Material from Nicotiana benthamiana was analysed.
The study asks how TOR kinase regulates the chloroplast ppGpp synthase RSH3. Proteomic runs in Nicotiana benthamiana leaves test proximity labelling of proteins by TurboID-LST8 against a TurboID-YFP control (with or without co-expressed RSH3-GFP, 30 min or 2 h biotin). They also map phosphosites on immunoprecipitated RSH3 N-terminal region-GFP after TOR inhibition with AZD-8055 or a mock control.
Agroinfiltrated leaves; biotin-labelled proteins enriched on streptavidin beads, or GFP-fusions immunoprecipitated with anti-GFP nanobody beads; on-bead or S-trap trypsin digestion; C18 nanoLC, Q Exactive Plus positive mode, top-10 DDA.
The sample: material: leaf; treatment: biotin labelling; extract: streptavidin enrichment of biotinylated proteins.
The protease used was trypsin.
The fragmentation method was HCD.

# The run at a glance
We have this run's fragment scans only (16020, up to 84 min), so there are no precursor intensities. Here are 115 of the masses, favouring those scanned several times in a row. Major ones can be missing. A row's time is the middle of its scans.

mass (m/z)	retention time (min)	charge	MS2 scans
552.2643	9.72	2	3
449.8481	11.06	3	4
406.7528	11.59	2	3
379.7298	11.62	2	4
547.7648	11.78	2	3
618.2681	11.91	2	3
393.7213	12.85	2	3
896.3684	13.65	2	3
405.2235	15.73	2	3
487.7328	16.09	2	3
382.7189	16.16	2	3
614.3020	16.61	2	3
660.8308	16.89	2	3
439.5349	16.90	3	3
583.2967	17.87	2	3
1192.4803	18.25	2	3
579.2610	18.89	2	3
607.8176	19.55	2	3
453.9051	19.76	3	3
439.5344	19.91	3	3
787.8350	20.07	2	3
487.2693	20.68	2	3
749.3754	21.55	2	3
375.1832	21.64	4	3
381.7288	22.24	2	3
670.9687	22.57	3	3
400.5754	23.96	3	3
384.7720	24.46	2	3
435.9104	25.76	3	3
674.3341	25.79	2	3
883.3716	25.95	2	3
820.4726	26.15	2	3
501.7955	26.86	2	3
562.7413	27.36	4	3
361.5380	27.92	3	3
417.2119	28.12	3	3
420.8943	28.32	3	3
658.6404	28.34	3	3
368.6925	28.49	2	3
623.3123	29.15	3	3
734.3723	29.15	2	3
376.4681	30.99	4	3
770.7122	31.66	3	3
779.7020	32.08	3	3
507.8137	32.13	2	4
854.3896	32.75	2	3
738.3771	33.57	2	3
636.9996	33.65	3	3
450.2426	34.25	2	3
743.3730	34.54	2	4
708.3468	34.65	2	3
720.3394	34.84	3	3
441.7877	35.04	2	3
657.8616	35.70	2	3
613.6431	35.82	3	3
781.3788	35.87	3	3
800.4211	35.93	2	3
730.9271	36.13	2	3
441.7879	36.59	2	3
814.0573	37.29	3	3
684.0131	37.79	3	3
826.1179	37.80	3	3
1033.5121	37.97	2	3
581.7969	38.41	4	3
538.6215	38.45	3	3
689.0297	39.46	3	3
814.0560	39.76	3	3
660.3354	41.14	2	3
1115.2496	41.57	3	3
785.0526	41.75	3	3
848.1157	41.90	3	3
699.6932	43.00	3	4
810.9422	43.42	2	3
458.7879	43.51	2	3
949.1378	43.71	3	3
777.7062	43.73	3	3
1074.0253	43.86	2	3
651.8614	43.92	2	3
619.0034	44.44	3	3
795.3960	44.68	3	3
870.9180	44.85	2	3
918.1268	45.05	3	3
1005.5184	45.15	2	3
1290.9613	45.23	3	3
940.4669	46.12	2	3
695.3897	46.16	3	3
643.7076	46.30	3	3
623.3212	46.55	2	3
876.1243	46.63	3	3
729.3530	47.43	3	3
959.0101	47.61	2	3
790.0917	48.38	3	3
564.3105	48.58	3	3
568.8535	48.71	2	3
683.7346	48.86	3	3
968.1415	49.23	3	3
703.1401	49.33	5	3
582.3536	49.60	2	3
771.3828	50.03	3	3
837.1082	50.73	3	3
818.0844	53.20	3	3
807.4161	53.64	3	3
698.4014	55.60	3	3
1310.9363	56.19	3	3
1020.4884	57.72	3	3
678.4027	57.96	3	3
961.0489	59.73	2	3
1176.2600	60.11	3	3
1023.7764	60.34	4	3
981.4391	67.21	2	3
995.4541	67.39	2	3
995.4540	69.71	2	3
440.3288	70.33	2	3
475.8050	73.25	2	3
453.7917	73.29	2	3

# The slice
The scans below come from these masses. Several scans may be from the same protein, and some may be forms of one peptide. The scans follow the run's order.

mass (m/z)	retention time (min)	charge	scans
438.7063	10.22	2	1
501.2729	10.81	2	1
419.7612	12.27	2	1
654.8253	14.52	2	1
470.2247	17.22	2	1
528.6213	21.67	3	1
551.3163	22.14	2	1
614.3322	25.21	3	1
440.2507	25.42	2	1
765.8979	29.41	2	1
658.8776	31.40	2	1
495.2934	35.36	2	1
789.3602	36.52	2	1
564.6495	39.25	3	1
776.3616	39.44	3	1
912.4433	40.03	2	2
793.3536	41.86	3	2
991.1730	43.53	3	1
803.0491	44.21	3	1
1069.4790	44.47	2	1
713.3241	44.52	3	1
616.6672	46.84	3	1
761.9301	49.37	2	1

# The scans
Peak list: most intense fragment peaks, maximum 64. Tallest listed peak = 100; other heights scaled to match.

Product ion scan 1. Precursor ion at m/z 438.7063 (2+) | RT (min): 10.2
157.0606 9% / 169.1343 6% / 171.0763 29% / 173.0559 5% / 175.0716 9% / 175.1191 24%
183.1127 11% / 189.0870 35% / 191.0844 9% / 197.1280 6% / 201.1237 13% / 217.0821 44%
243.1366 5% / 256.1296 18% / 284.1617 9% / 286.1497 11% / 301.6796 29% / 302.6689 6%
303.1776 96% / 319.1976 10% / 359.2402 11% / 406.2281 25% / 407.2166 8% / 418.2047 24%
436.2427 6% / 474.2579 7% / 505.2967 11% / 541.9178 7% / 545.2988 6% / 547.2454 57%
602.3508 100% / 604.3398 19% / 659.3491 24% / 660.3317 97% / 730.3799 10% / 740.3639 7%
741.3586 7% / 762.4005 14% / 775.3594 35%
Peak annotations:
* 175.12 = y1
* 189.09 = a2
* 217.08 = b2
* 286.15 = y2-NH3
* 303.18 = y2
* 418.20 = y3
* 547.25 = y4
* 660.33 = y5
* 775.36 = y6
Likeliest peptide: TDLEDQR 0.99
Likely co-fragmented peptide: SSVPVSTAK, charge 2, m/z 438.25; its peaks: b2 175.07, y3 319.20, y4 406.23, y5 505.30, y6 602.35

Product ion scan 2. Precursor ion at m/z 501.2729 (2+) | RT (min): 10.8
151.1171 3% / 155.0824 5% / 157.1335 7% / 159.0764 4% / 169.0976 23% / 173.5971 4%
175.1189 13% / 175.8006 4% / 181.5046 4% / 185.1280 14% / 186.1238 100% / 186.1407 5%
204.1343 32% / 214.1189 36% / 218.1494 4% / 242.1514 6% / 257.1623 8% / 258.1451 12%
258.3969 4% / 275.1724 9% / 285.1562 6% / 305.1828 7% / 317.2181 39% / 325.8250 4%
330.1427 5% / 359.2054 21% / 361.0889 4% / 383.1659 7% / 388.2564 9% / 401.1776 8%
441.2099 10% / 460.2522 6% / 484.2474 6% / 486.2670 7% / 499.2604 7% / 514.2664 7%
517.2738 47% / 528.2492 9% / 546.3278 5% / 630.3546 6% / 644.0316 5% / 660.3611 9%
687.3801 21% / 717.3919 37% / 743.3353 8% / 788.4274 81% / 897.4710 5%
Peak annotations:
* 157.13 = internal AI-CO
* 159.08 = internal GT
* 175.12 = y1
* 185.13 = internal AI
* 186.12 = a2
* 214.12 = b2
* 257.16 = a3
* 258.15 = internal ISG
* 285.16 = b3
* 359.21 = y3
* 460.25 = y4
* 499.26 = y5-H2O
* 517.27 = y5
* 717.39 = y7
* 788.43 = y8
Likeliest peptide: VNAISGTPSR 0.40 / VNIASGTPSR 0.35 / none of these 0.25

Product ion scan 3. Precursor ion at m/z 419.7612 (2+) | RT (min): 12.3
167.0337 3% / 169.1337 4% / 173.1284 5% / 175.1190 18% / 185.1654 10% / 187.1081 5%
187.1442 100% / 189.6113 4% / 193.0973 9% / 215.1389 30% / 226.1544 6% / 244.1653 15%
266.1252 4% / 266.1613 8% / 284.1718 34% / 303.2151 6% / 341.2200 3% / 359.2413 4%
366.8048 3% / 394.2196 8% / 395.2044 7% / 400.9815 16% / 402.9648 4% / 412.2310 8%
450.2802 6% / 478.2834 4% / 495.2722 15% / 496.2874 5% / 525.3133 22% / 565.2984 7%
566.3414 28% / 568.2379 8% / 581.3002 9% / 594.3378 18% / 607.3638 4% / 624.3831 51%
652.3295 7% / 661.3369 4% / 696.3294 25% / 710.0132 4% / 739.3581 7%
Peak annotations:
* 187.14 = a2
* 215.14 = b2
* 266.13 = internal QH
* 266.16 = y2-H2O
* 284.17 = y2
* 341.22 = internal VIQ
* 394.22 = y3-H2O
* 395.20 = y3-NH3
* 412.23 = y3
* 525.31 = y4
* 624.38 = y5
Likeliest peptide: TLVIQHK 0.95

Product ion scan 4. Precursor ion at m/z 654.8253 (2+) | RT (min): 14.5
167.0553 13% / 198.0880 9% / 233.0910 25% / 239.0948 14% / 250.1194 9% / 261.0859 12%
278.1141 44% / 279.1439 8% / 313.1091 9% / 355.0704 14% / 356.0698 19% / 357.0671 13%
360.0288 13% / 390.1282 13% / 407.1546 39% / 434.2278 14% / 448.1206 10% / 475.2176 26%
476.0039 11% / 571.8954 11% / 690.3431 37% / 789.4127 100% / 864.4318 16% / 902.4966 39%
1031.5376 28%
Peak annotations:
* 250.12 = a2
* 261.09 = b2-NH3
* 278.11 = b2
* 390.13 = b3-NH3
* 407.15 = b3
* 434.23 = y4
* 690.34 = y6
* 789.41 = y7
* 902.50 = y8
* 1031.54 = y9
Likeliest peptide: YNEIVQQSAEK 0.99

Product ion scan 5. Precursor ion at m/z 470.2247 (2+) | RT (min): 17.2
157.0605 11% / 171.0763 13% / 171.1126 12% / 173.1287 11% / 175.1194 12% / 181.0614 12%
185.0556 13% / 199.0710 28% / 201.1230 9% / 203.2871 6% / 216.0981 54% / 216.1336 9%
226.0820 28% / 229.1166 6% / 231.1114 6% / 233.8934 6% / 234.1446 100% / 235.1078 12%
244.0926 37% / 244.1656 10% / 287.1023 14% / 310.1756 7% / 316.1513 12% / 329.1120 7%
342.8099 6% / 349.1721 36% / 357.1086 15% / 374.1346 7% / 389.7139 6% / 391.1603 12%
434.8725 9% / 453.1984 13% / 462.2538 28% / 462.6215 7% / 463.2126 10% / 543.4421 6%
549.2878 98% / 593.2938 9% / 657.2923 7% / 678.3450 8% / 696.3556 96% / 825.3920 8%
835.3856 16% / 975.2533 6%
Peak annotations:
* 173.13 = internal SL-CO
* 201.12 = internal SL
* 216.10 = a2
* 216.13 = y2-H2O
* 226.08 = b2-H2O
* 229.12 = internal LD
* 234.14 = y2
* 235.11 = internal FS
* 244.09 = b2
* 316.15 = internal SLD
* 349.17 = y3
* 374.13 = b3-NH3
* 391.16 = b3
* 462.25 = y4
* 549.29 = y5
* 678.35 = y6-H2O
* 696.36 = y6
* 825.39 = y7
Likeliest peptide: NEFSLDSK 0.99

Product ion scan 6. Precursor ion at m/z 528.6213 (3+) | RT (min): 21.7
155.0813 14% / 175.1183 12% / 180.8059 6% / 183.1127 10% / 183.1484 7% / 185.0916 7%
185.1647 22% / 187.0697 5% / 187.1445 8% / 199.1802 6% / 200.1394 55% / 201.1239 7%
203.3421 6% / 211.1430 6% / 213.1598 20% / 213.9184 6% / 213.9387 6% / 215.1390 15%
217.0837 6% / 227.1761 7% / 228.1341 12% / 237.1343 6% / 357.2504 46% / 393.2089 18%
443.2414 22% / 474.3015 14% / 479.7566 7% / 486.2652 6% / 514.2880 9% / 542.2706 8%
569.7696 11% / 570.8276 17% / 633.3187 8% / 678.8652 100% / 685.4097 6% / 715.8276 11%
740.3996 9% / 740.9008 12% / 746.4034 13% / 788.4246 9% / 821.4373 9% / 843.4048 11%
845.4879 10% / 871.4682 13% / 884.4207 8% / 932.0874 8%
Peak annotations:
* 175.12 = y1
* 200.14 = a2
* 228.13 = b2
* 474.30 = y4
* 486.27 = internal SEIR
* 514.29 = y9²⁺
* 570.83 = y10²⁺
* 678.87 = y12²⁺
* 871.47 = y8
Likeliest peptide: NISEIRPGQDVTVR 0.90

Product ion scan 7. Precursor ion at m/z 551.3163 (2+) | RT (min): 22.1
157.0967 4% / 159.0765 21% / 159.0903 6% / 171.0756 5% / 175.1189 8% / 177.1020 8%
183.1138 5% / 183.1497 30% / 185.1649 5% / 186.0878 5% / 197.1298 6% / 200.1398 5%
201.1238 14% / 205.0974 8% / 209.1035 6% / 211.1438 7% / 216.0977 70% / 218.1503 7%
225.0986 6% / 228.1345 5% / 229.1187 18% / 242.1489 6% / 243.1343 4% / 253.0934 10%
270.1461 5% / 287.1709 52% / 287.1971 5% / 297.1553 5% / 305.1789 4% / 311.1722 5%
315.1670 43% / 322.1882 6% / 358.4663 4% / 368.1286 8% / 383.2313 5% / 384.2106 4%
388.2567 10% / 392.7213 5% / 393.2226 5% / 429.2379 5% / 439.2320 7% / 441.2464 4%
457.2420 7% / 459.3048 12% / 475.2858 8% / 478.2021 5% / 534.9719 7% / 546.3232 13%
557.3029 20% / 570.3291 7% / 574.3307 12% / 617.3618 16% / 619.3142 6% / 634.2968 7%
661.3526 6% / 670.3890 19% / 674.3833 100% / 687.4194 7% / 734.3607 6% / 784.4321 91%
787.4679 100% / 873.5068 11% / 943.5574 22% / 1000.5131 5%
Peak annotations:
* 157.10 = internal GV
* 159.08 = b2
* 200.14 = y2-H2O
* 201.12 = y2-NH3
* 216.10 = b3
* 218.15 = y2
* 228.13 = internal AGV
* 242.15 = internal IGA
* 287.17 = a4
* 297.16 = b4-H2O
* 315.17 = b4
* 388.26 = y4
* 475.29 = y5
* 546.32 = y6
* 617.36 = y7
* 674.38 = y8
* 787.47 = y9
* 943.56 = y11
Likeliest peptide: SAGVIGAASGLAK 0.99

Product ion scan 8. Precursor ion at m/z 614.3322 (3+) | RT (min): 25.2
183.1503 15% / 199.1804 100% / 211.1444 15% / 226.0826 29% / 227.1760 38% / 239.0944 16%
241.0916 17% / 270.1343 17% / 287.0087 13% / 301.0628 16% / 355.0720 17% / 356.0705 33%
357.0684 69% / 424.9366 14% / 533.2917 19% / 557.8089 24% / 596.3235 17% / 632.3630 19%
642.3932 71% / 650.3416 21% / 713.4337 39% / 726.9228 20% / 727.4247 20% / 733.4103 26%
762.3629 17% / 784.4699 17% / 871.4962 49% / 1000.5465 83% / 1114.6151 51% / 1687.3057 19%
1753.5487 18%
Peak annotations:
* 226.08 = b2-H2O
* 533.29 = y5
* 557.81 = y11²⁺
* 632.36 = y6
* 726.92 = y14²⁺
* 727.42 = y14²⁺ M+1
* 733.41 = y7
* 1000.55 = y10-NH3
* 1114.62 = y11
Likeliest peptide: ENSGPLKPGVQTVEGTVK as its M+1 isotope 0.90

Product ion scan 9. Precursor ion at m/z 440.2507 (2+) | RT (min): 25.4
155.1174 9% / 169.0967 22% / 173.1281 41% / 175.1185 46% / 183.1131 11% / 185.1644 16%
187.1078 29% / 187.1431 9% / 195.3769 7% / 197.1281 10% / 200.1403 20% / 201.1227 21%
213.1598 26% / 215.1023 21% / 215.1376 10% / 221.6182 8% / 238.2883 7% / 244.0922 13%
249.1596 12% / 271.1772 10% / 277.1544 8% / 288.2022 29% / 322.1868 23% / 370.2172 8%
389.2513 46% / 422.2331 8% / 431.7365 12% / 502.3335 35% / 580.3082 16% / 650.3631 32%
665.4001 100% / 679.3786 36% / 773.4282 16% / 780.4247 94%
Peak annotations:
* 175.12 = y1
* 187.11 = a2
* 187.14 = internal LT-CO
* 197.13 = internal LT-H2O
* 215.10 = b2
* 215.14 = internal LT
* 249.16 = internal YL-CO
* 271.18 = y2-NH3
* 277.15 = internal YL
* 288.20 = y2
* 389.25 = y3
* 431.74 = precursor-NH3²⁺
* 502.33 = y4
* 665.40 = y5
* 780.42 = y6
Likeliest peptide: VDYLTLR 0.99

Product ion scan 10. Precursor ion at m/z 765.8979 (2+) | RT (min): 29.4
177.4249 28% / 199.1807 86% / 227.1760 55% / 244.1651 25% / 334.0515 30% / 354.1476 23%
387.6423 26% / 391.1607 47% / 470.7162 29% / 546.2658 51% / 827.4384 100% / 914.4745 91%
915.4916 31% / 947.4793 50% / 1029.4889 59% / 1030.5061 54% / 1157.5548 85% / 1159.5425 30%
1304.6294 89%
Peak annotations:
* 199.18 = a2
* 227.18 = b2
* 391.16 = internal FGAD
* 546.27 = y4
* 827.44 = y7
* 914.47 = y8
* 1029.49 = y9
* 1157.55 = y11
* 1304.63 = y12
Likeliest peptide: LIFGADSPAIQENR 0.90

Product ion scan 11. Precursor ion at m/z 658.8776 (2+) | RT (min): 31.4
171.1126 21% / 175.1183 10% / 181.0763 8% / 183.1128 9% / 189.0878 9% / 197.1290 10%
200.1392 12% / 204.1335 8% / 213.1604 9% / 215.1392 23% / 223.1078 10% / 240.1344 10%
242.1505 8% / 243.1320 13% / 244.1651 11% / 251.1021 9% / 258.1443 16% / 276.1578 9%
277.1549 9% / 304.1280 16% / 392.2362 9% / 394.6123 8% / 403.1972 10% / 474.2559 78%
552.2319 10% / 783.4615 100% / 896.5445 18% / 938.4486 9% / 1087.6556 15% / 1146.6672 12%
Peak annotations:
* 171.11 = b2
* 197.13 = internal VP
* 213.16 = internal LV
* 223.11 = internal SY-CO
* 240.13 = b3-H2O
* 251.10 = internal SY
* 258.14 = b3
* 276.16 = y2
* 277.15 = internal YL
* 392.24 = y7²⁺
* 403.20 = b4-H2O
* 474.26 = y4
* 783.46 = y7
* 896.54 = y8
Likeliest peptide: VASYLPLVPTEK 0.99

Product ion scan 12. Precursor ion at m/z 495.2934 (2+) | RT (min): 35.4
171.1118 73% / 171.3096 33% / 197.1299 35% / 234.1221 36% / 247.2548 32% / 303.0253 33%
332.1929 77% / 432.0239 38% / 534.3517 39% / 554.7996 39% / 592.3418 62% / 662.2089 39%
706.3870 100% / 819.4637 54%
Peak annotations:
* 171.11 = b2
* 332.19 = y3
* 592.34 = y5
* 706.39 = y6
* 819.46 = y7
Likeliest peptide: GLINFLNAK 0.99

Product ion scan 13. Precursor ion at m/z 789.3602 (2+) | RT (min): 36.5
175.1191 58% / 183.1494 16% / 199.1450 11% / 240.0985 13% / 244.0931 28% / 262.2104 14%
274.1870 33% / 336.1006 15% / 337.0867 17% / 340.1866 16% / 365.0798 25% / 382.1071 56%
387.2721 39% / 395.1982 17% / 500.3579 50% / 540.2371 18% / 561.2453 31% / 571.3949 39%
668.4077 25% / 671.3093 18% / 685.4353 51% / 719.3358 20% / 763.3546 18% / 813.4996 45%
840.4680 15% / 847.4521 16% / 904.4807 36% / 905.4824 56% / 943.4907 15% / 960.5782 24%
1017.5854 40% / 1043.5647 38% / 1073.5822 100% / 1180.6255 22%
Peak annotations: no assignments
Likeliest peptide: none found

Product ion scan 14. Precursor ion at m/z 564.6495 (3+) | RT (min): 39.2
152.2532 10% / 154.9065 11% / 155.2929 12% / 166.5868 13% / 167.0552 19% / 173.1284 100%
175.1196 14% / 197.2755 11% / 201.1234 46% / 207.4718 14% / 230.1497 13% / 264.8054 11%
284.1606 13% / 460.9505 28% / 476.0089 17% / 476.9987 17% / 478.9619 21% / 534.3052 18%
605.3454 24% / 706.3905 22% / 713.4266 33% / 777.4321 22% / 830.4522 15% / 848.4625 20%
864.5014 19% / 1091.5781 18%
Peak annotations:
* 173.13 = a2
* 175.12 = y1
* 201.12 = b2
* 534.31 = y4
* 605.35 = y5
* 706.39 = y6
* 713.43 = y7-CH4SO
* 777.43 = y7
* 830.45 = y8-H2O
* 848.46 = y8
* 1091.58 = y11
Likeliest peptide: TVLSTVGSVAATAM(ox)LVR 0.99

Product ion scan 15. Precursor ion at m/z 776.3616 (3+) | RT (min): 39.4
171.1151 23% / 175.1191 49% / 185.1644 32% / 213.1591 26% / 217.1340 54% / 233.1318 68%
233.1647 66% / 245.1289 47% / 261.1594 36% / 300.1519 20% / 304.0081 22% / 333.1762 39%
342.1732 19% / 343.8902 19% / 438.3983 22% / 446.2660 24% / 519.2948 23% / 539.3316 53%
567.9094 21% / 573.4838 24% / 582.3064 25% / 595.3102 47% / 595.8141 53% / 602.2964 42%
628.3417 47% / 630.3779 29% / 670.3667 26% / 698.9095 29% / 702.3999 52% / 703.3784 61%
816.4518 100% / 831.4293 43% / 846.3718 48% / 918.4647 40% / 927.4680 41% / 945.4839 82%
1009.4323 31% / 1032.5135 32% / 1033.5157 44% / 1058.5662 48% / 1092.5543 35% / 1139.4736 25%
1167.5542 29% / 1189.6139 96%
Peak annotations:
* 333.18 = y3
* 342.17 = b3
* 446.27 = y4
* 595.31 = y11²⁺
* 595.81 = y11²⁺ M+1
* 602.30 = b5
* 630.38 = y6
* 816.45 = y8
* 846.37 = b7
* 927.47 = y9-H2O
* 945.48 = y9
* 1009.43 = b8
* 1092.55 = y10
* 1189.61 = y11
Likeliest peptide: VNQM(ox)IEDYEPFEGEALLDAK 0.99

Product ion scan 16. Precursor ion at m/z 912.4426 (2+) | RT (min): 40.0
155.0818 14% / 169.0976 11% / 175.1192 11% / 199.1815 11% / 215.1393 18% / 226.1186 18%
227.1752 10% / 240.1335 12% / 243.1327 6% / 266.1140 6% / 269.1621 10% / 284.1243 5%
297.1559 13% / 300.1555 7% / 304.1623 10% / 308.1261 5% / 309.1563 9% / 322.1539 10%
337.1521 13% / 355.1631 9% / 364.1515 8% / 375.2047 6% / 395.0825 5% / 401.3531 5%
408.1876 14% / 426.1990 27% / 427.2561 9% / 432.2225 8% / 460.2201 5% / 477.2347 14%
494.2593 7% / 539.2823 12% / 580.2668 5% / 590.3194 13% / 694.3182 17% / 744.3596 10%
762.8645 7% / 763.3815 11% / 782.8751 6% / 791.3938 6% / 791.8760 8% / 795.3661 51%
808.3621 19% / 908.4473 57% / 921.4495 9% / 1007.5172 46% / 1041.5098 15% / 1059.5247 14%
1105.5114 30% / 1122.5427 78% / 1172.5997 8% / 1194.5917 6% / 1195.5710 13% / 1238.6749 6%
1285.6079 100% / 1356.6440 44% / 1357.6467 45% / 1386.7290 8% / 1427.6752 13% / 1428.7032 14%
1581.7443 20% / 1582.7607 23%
Peak annotations:
* 155.08 = internal GP
* 169.10 = internal PA
* 175.12 = y1
* 215.14 = a2
* 226.12 = internal GPA
* 240.13 = internal PAA
* 243.13 = b2
* 266.11 = internal EGP-H2O
* 284.12 = internal EGP
* 297.16 = internal GPAA
* 300.16 = b3
* 304.16 = y2
* 355.16 = internal EGPA
* 539.28 = b6
* 580.27 = y4
* 694.32 = y5
* 762.86 = y13²⁺
* 782.88 = y14-NH3²⁺
* 795.37 = y6
* 908.45 = y7
* 1007.52 = y8
* 1105.51 = y9-NH3
* 1122.54 = y9
* 1285.61 = y10
* 1356.64 = y11
* 1357.65 = y11 M+1
* 1427.68 = y12
* 1581.74 = y14
* 1582.76 = y14 M+1
Likeliest peptide: IEGPAAYDVLTNFEER 0.99

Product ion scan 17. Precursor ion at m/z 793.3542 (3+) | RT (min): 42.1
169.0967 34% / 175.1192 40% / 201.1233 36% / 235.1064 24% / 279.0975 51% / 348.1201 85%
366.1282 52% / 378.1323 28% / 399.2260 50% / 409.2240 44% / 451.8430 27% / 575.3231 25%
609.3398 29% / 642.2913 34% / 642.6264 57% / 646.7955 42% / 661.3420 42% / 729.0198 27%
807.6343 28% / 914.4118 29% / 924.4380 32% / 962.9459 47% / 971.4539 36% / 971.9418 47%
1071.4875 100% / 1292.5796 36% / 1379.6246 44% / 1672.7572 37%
Peak annotations: no assignments
Likeliest peptide: none found

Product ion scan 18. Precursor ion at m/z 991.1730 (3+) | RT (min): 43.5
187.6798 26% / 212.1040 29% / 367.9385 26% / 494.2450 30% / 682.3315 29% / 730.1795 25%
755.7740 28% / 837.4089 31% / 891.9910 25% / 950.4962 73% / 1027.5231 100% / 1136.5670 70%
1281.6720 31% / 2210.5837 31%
Peak annotations:
* 212.10 = internal PN
* 837.41 = y7
* 950.50 = y8
* 1027.52 = b9
* 1136.57 = y9
Likeliest peptide: VTLYQDAHVPEGSLPNLWLENGVQYK as its M+1 isotope 0.60 / none of these 0.40

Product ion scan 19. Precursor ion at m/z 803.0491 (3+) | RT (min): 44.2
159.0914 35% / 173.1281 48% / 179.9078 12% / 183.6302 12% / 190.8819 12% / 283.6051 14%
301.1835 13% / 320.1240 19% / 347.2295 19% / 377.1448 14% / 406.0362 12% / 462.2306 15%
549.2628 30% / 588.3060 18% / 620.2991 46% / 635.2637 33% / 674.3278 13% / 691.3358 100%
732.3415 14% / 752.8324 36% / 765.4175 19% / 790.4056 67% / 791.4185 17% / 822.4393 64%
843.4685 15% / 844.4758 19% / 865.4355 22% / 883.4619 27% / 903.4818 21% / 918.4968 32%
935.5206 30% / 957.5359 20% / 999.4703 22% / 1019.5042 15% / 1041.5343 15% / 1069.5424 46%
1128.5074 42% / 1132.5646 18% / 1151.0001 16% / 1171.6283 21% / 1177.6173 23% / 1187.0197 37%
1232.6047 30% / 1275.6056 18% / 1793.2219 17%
Peak annotations:
* 377.14 = internal FND
* 462.23 = y4
* 549.26 = y5
* 620.30 = y6
* 691.34 = y7
* 752.83 = b13²⁺
* 790.41 = y8
* 903.48 = y9
* 999.47 = b9
* 1128.51 = b10
* 1132.56 = y11
Likeliest peptide: IRGVDDVDEEFNDLVAASEASR 0.90

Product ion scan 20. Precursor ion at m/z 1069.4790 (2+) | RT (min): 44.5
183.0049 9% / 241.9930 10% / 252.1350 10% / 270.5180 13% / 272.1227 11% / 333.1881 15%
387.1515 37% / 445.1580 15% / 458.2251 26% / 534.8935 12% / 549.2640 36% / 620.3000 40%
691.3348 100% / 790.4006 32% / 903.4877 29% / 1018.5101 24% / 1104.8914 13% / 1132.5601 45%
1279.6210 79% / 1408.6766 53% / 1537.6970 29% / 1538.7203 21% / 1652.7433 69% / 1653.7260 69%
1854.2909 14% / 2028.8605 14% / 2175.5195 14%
Relative to scan 19, the neutral mass is about 269.18 Da lighter. The peaks in common include scan 19's y5, y6, y7, y8, y9 and y11.
Peak annotations:
* 272.12 = b3
* 333.19 = y3
* 387.15 = b4
* 445.16 = internal DDVD
* 549.26 = y5
* 620.30 = y6
* 691.33 = y7
* 790.40 = y8
* 903.49 = y9
* 1018.51 = y10
* 1132.56 = y11
* 1279.62 = y12
* 1408.68 = y13
* 1537.70 = y14
* 1652.74 = y15
Likeliest peptide: GVDDVDEEFNDLVAASEASR 0.99

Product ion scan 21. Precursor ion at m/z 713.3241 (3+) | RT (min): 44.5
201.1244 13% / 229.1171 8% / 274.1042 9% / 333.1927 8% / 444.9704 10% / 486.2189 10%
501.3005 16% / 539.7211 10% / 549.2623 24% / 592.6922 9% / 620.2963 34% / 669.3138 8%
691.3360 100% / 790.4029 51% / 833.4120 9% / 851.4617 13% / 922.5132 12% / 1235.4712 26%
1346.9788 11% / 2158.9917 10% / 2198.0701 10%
The same neutral mass as scan 20, in a different charge state and at about the same time. Recurring here: that scan's y3, y5, y6, y7 and y8.
Peak annotations:
* 201.12 = internal DL-CO
* 229.12 = internal DL
* 333.19 = y3
* 486.22 = b5
* 549.26 = y5
* 620.30 = y6
* 691.34 = y7
* 790.40 = y8
* 1235.47 = b11
Likeliest peptide: GVDDVDEEFNDLVAASEASR 0.90

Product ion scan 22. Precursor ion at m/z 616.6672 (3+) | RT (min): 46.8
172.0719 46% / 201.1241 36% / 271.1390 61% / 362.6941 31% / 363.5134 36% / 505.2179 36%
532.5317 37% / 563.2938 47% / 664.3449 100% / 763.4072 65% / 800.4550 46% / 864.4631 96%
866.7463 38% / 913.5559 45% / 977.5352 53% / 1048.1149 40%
Peak annotations:
* 172.07 = b2
* 201.12 = internal VT
* 271.14 = b3
* 563.29 = y4
* 664.34 = y5
* 763.41 = y6
* 800.46 = y7-CH4SO
* 864.46 = y7
* 977.54 = y8
Likeliest peptide: NGVTATDLVLTVTQM(ox)LR 0.90

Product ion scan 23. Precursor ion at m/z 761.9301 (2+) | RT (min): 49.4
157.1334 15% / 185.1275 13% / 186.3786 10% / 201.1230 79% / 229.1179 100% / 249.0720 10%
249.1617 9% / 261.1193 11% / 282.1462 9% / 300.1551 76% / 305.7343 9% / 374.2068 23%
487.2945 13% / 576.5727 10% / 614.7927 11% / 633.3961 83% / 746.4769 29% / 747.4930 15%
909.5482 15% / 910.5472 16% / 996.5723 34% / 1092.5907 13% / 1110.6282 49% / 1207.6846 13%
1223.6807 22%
Peak annotations:
* 157.13 = internal LA-CO
* 185.13 = internal LA
* 201.12 = a2
* 229.12 = b2
* 282.15 = b3-H2O
* 300.16 = b3
* 374.21 = internal YLP
* 487.29 = internal LPYI
* 633.40 = y5
* 746.48 = y6
* 909.55 = y7
* 910.55 = y7 M+1
* 996.57 = y8
* 1092.59 = y9-H2O
* 1110.63 = y9
* 1223.68 = y10
Likeliest peptide: DLALNSYLPYIIK 0.50 / DLALNSYLPYILK 0.50

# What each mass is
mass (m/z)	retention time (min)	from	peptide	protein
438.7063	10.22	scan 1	TDLEDQR	RAB11D (or a close relative)
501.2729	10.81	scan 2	VNAISGTPSR (only a guess)	-
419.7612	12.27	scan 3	TLVIQHK	a variant or close relative of RAB11D
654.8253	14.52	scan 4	YNEIVQQSAEK	REF/SRPP-like protein At3g05500 (A0A1U7WQF5)
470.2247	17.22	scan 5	NEFSLDSK	RAB11D (or a close relative)
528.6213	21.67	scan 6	NISEIRPGQDVTVR	Aconitate hydratase (A0A1S3WZQ8)
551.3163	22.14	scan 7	SAGVIGAASGLAK	REF/SRPP-like protein At3g05500 (A0A1U7WQF5)
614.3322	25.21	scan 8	ENSGPLKPGVQTVEGTVK as its M+1 isotope	REF/SRPP-like protein At3g05500 (A0A1U7WQF5)
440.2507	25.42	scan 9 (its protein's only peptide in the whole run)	VDYLTLR	MLO-like protein (A0A1U7WFZ3) (rests on one peptide)
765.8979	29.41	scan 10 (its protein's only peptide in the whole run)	LIFGADSPAIQENR	Aspartate aminotransferase (A0A1S4ASM7) (rests on one peptide)
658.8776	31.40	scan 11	VASYLPLVPTEK	REF/SRPP-like protein At3g05500 (A0A1U7WQF5)
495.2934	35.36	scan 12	GLINFLNAK	Probable mitochondrial chaperone bcs1 (A0A1U7Y808)
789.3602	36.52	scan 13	not assigned	-
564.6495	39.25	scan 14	TVLSTVGSVAATAM(ox)LVR	Probable mitochondrial chaperone bcs1 (A0A1U7Y808)
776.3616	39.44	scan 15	VNQM(ox)IEDYEPFEGEALLDAK	LOW QUALITY PROTEIN: elongation factor 1-gamma 2-like (A0A1S3XNA5)
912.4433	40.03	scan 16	IEGPAAYDVLTNFEER	Phospholipase D (A0A0M4UPT2)
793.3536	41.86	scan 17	not assigned	-
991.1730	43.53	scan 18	VTLYQDAHVPEGSLPNLWLENGVQYK as its M+1 isotope (uncertain)	Phospholipase D (A0A0M4UPT2), if the peptide is right
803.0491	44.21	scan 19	IRGVDDVDEEFNDLVAASEASR	Sugar transport protein 12-like (A0A1U7UZ93)
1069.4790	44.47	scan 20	GVDDVDEEFNDLVAASEASR	Sugar transport protein 12-like (A0A1U7UZ93)
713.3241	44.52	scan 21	GVDDVDEEFNDLVAASEASR	Sugar transport protein 12-like (A0A1U7UZ93)
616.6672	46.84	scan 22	NGVTATDLVLTVTQM(ox)LR	Aconitate hydratase (A0A1S3WZQ8)
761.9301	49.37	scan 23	DLALNSYLPYIIK (I or L uncertain)	Probable mitochondrial chaperone bcs1 (A0A1U7Y808)

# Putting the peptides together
- Scans 1, 3 and 5: 3 peptides of Ras-related protein Rab11D (RAB11D, Q40522, Nicotiana tabacum) or of its close relatives.
- Scans 4, 7, 8 and 11: 4 peptides of REF/SRPP-like protein At3g05500 (LOC104226591, A0A1U7WQF5, Nicotiana sylvestris). These scans cover residues 47-64, 120-132, 188-198 and 202-213 of its 226 residues.
- Scans 6 and 22: 2 peptides of Aconitate hydratase (LOC107759563, A0A1S3WZQ8, Nicotiana tabacum). These scans cover residues 356-372 and 946-959 of its 997 residues.
- Scans 12, 14 and 23: 3 peptides of Probable mitochondrial chaperone bcs1 (LOC104244349, A0A1U7Y808, Nicotiana sylvestris). These scans cover residues 14-30, 165-177 and 446-454 of its 492 residues.
- Scans 19, 20 and 21: 2 peptides of Sugar transport protein 12-like (LOC104213509, A0A1U7UZ93, Nicotiana sylvestris). These scans cover residues 245-266 of its 529 residues.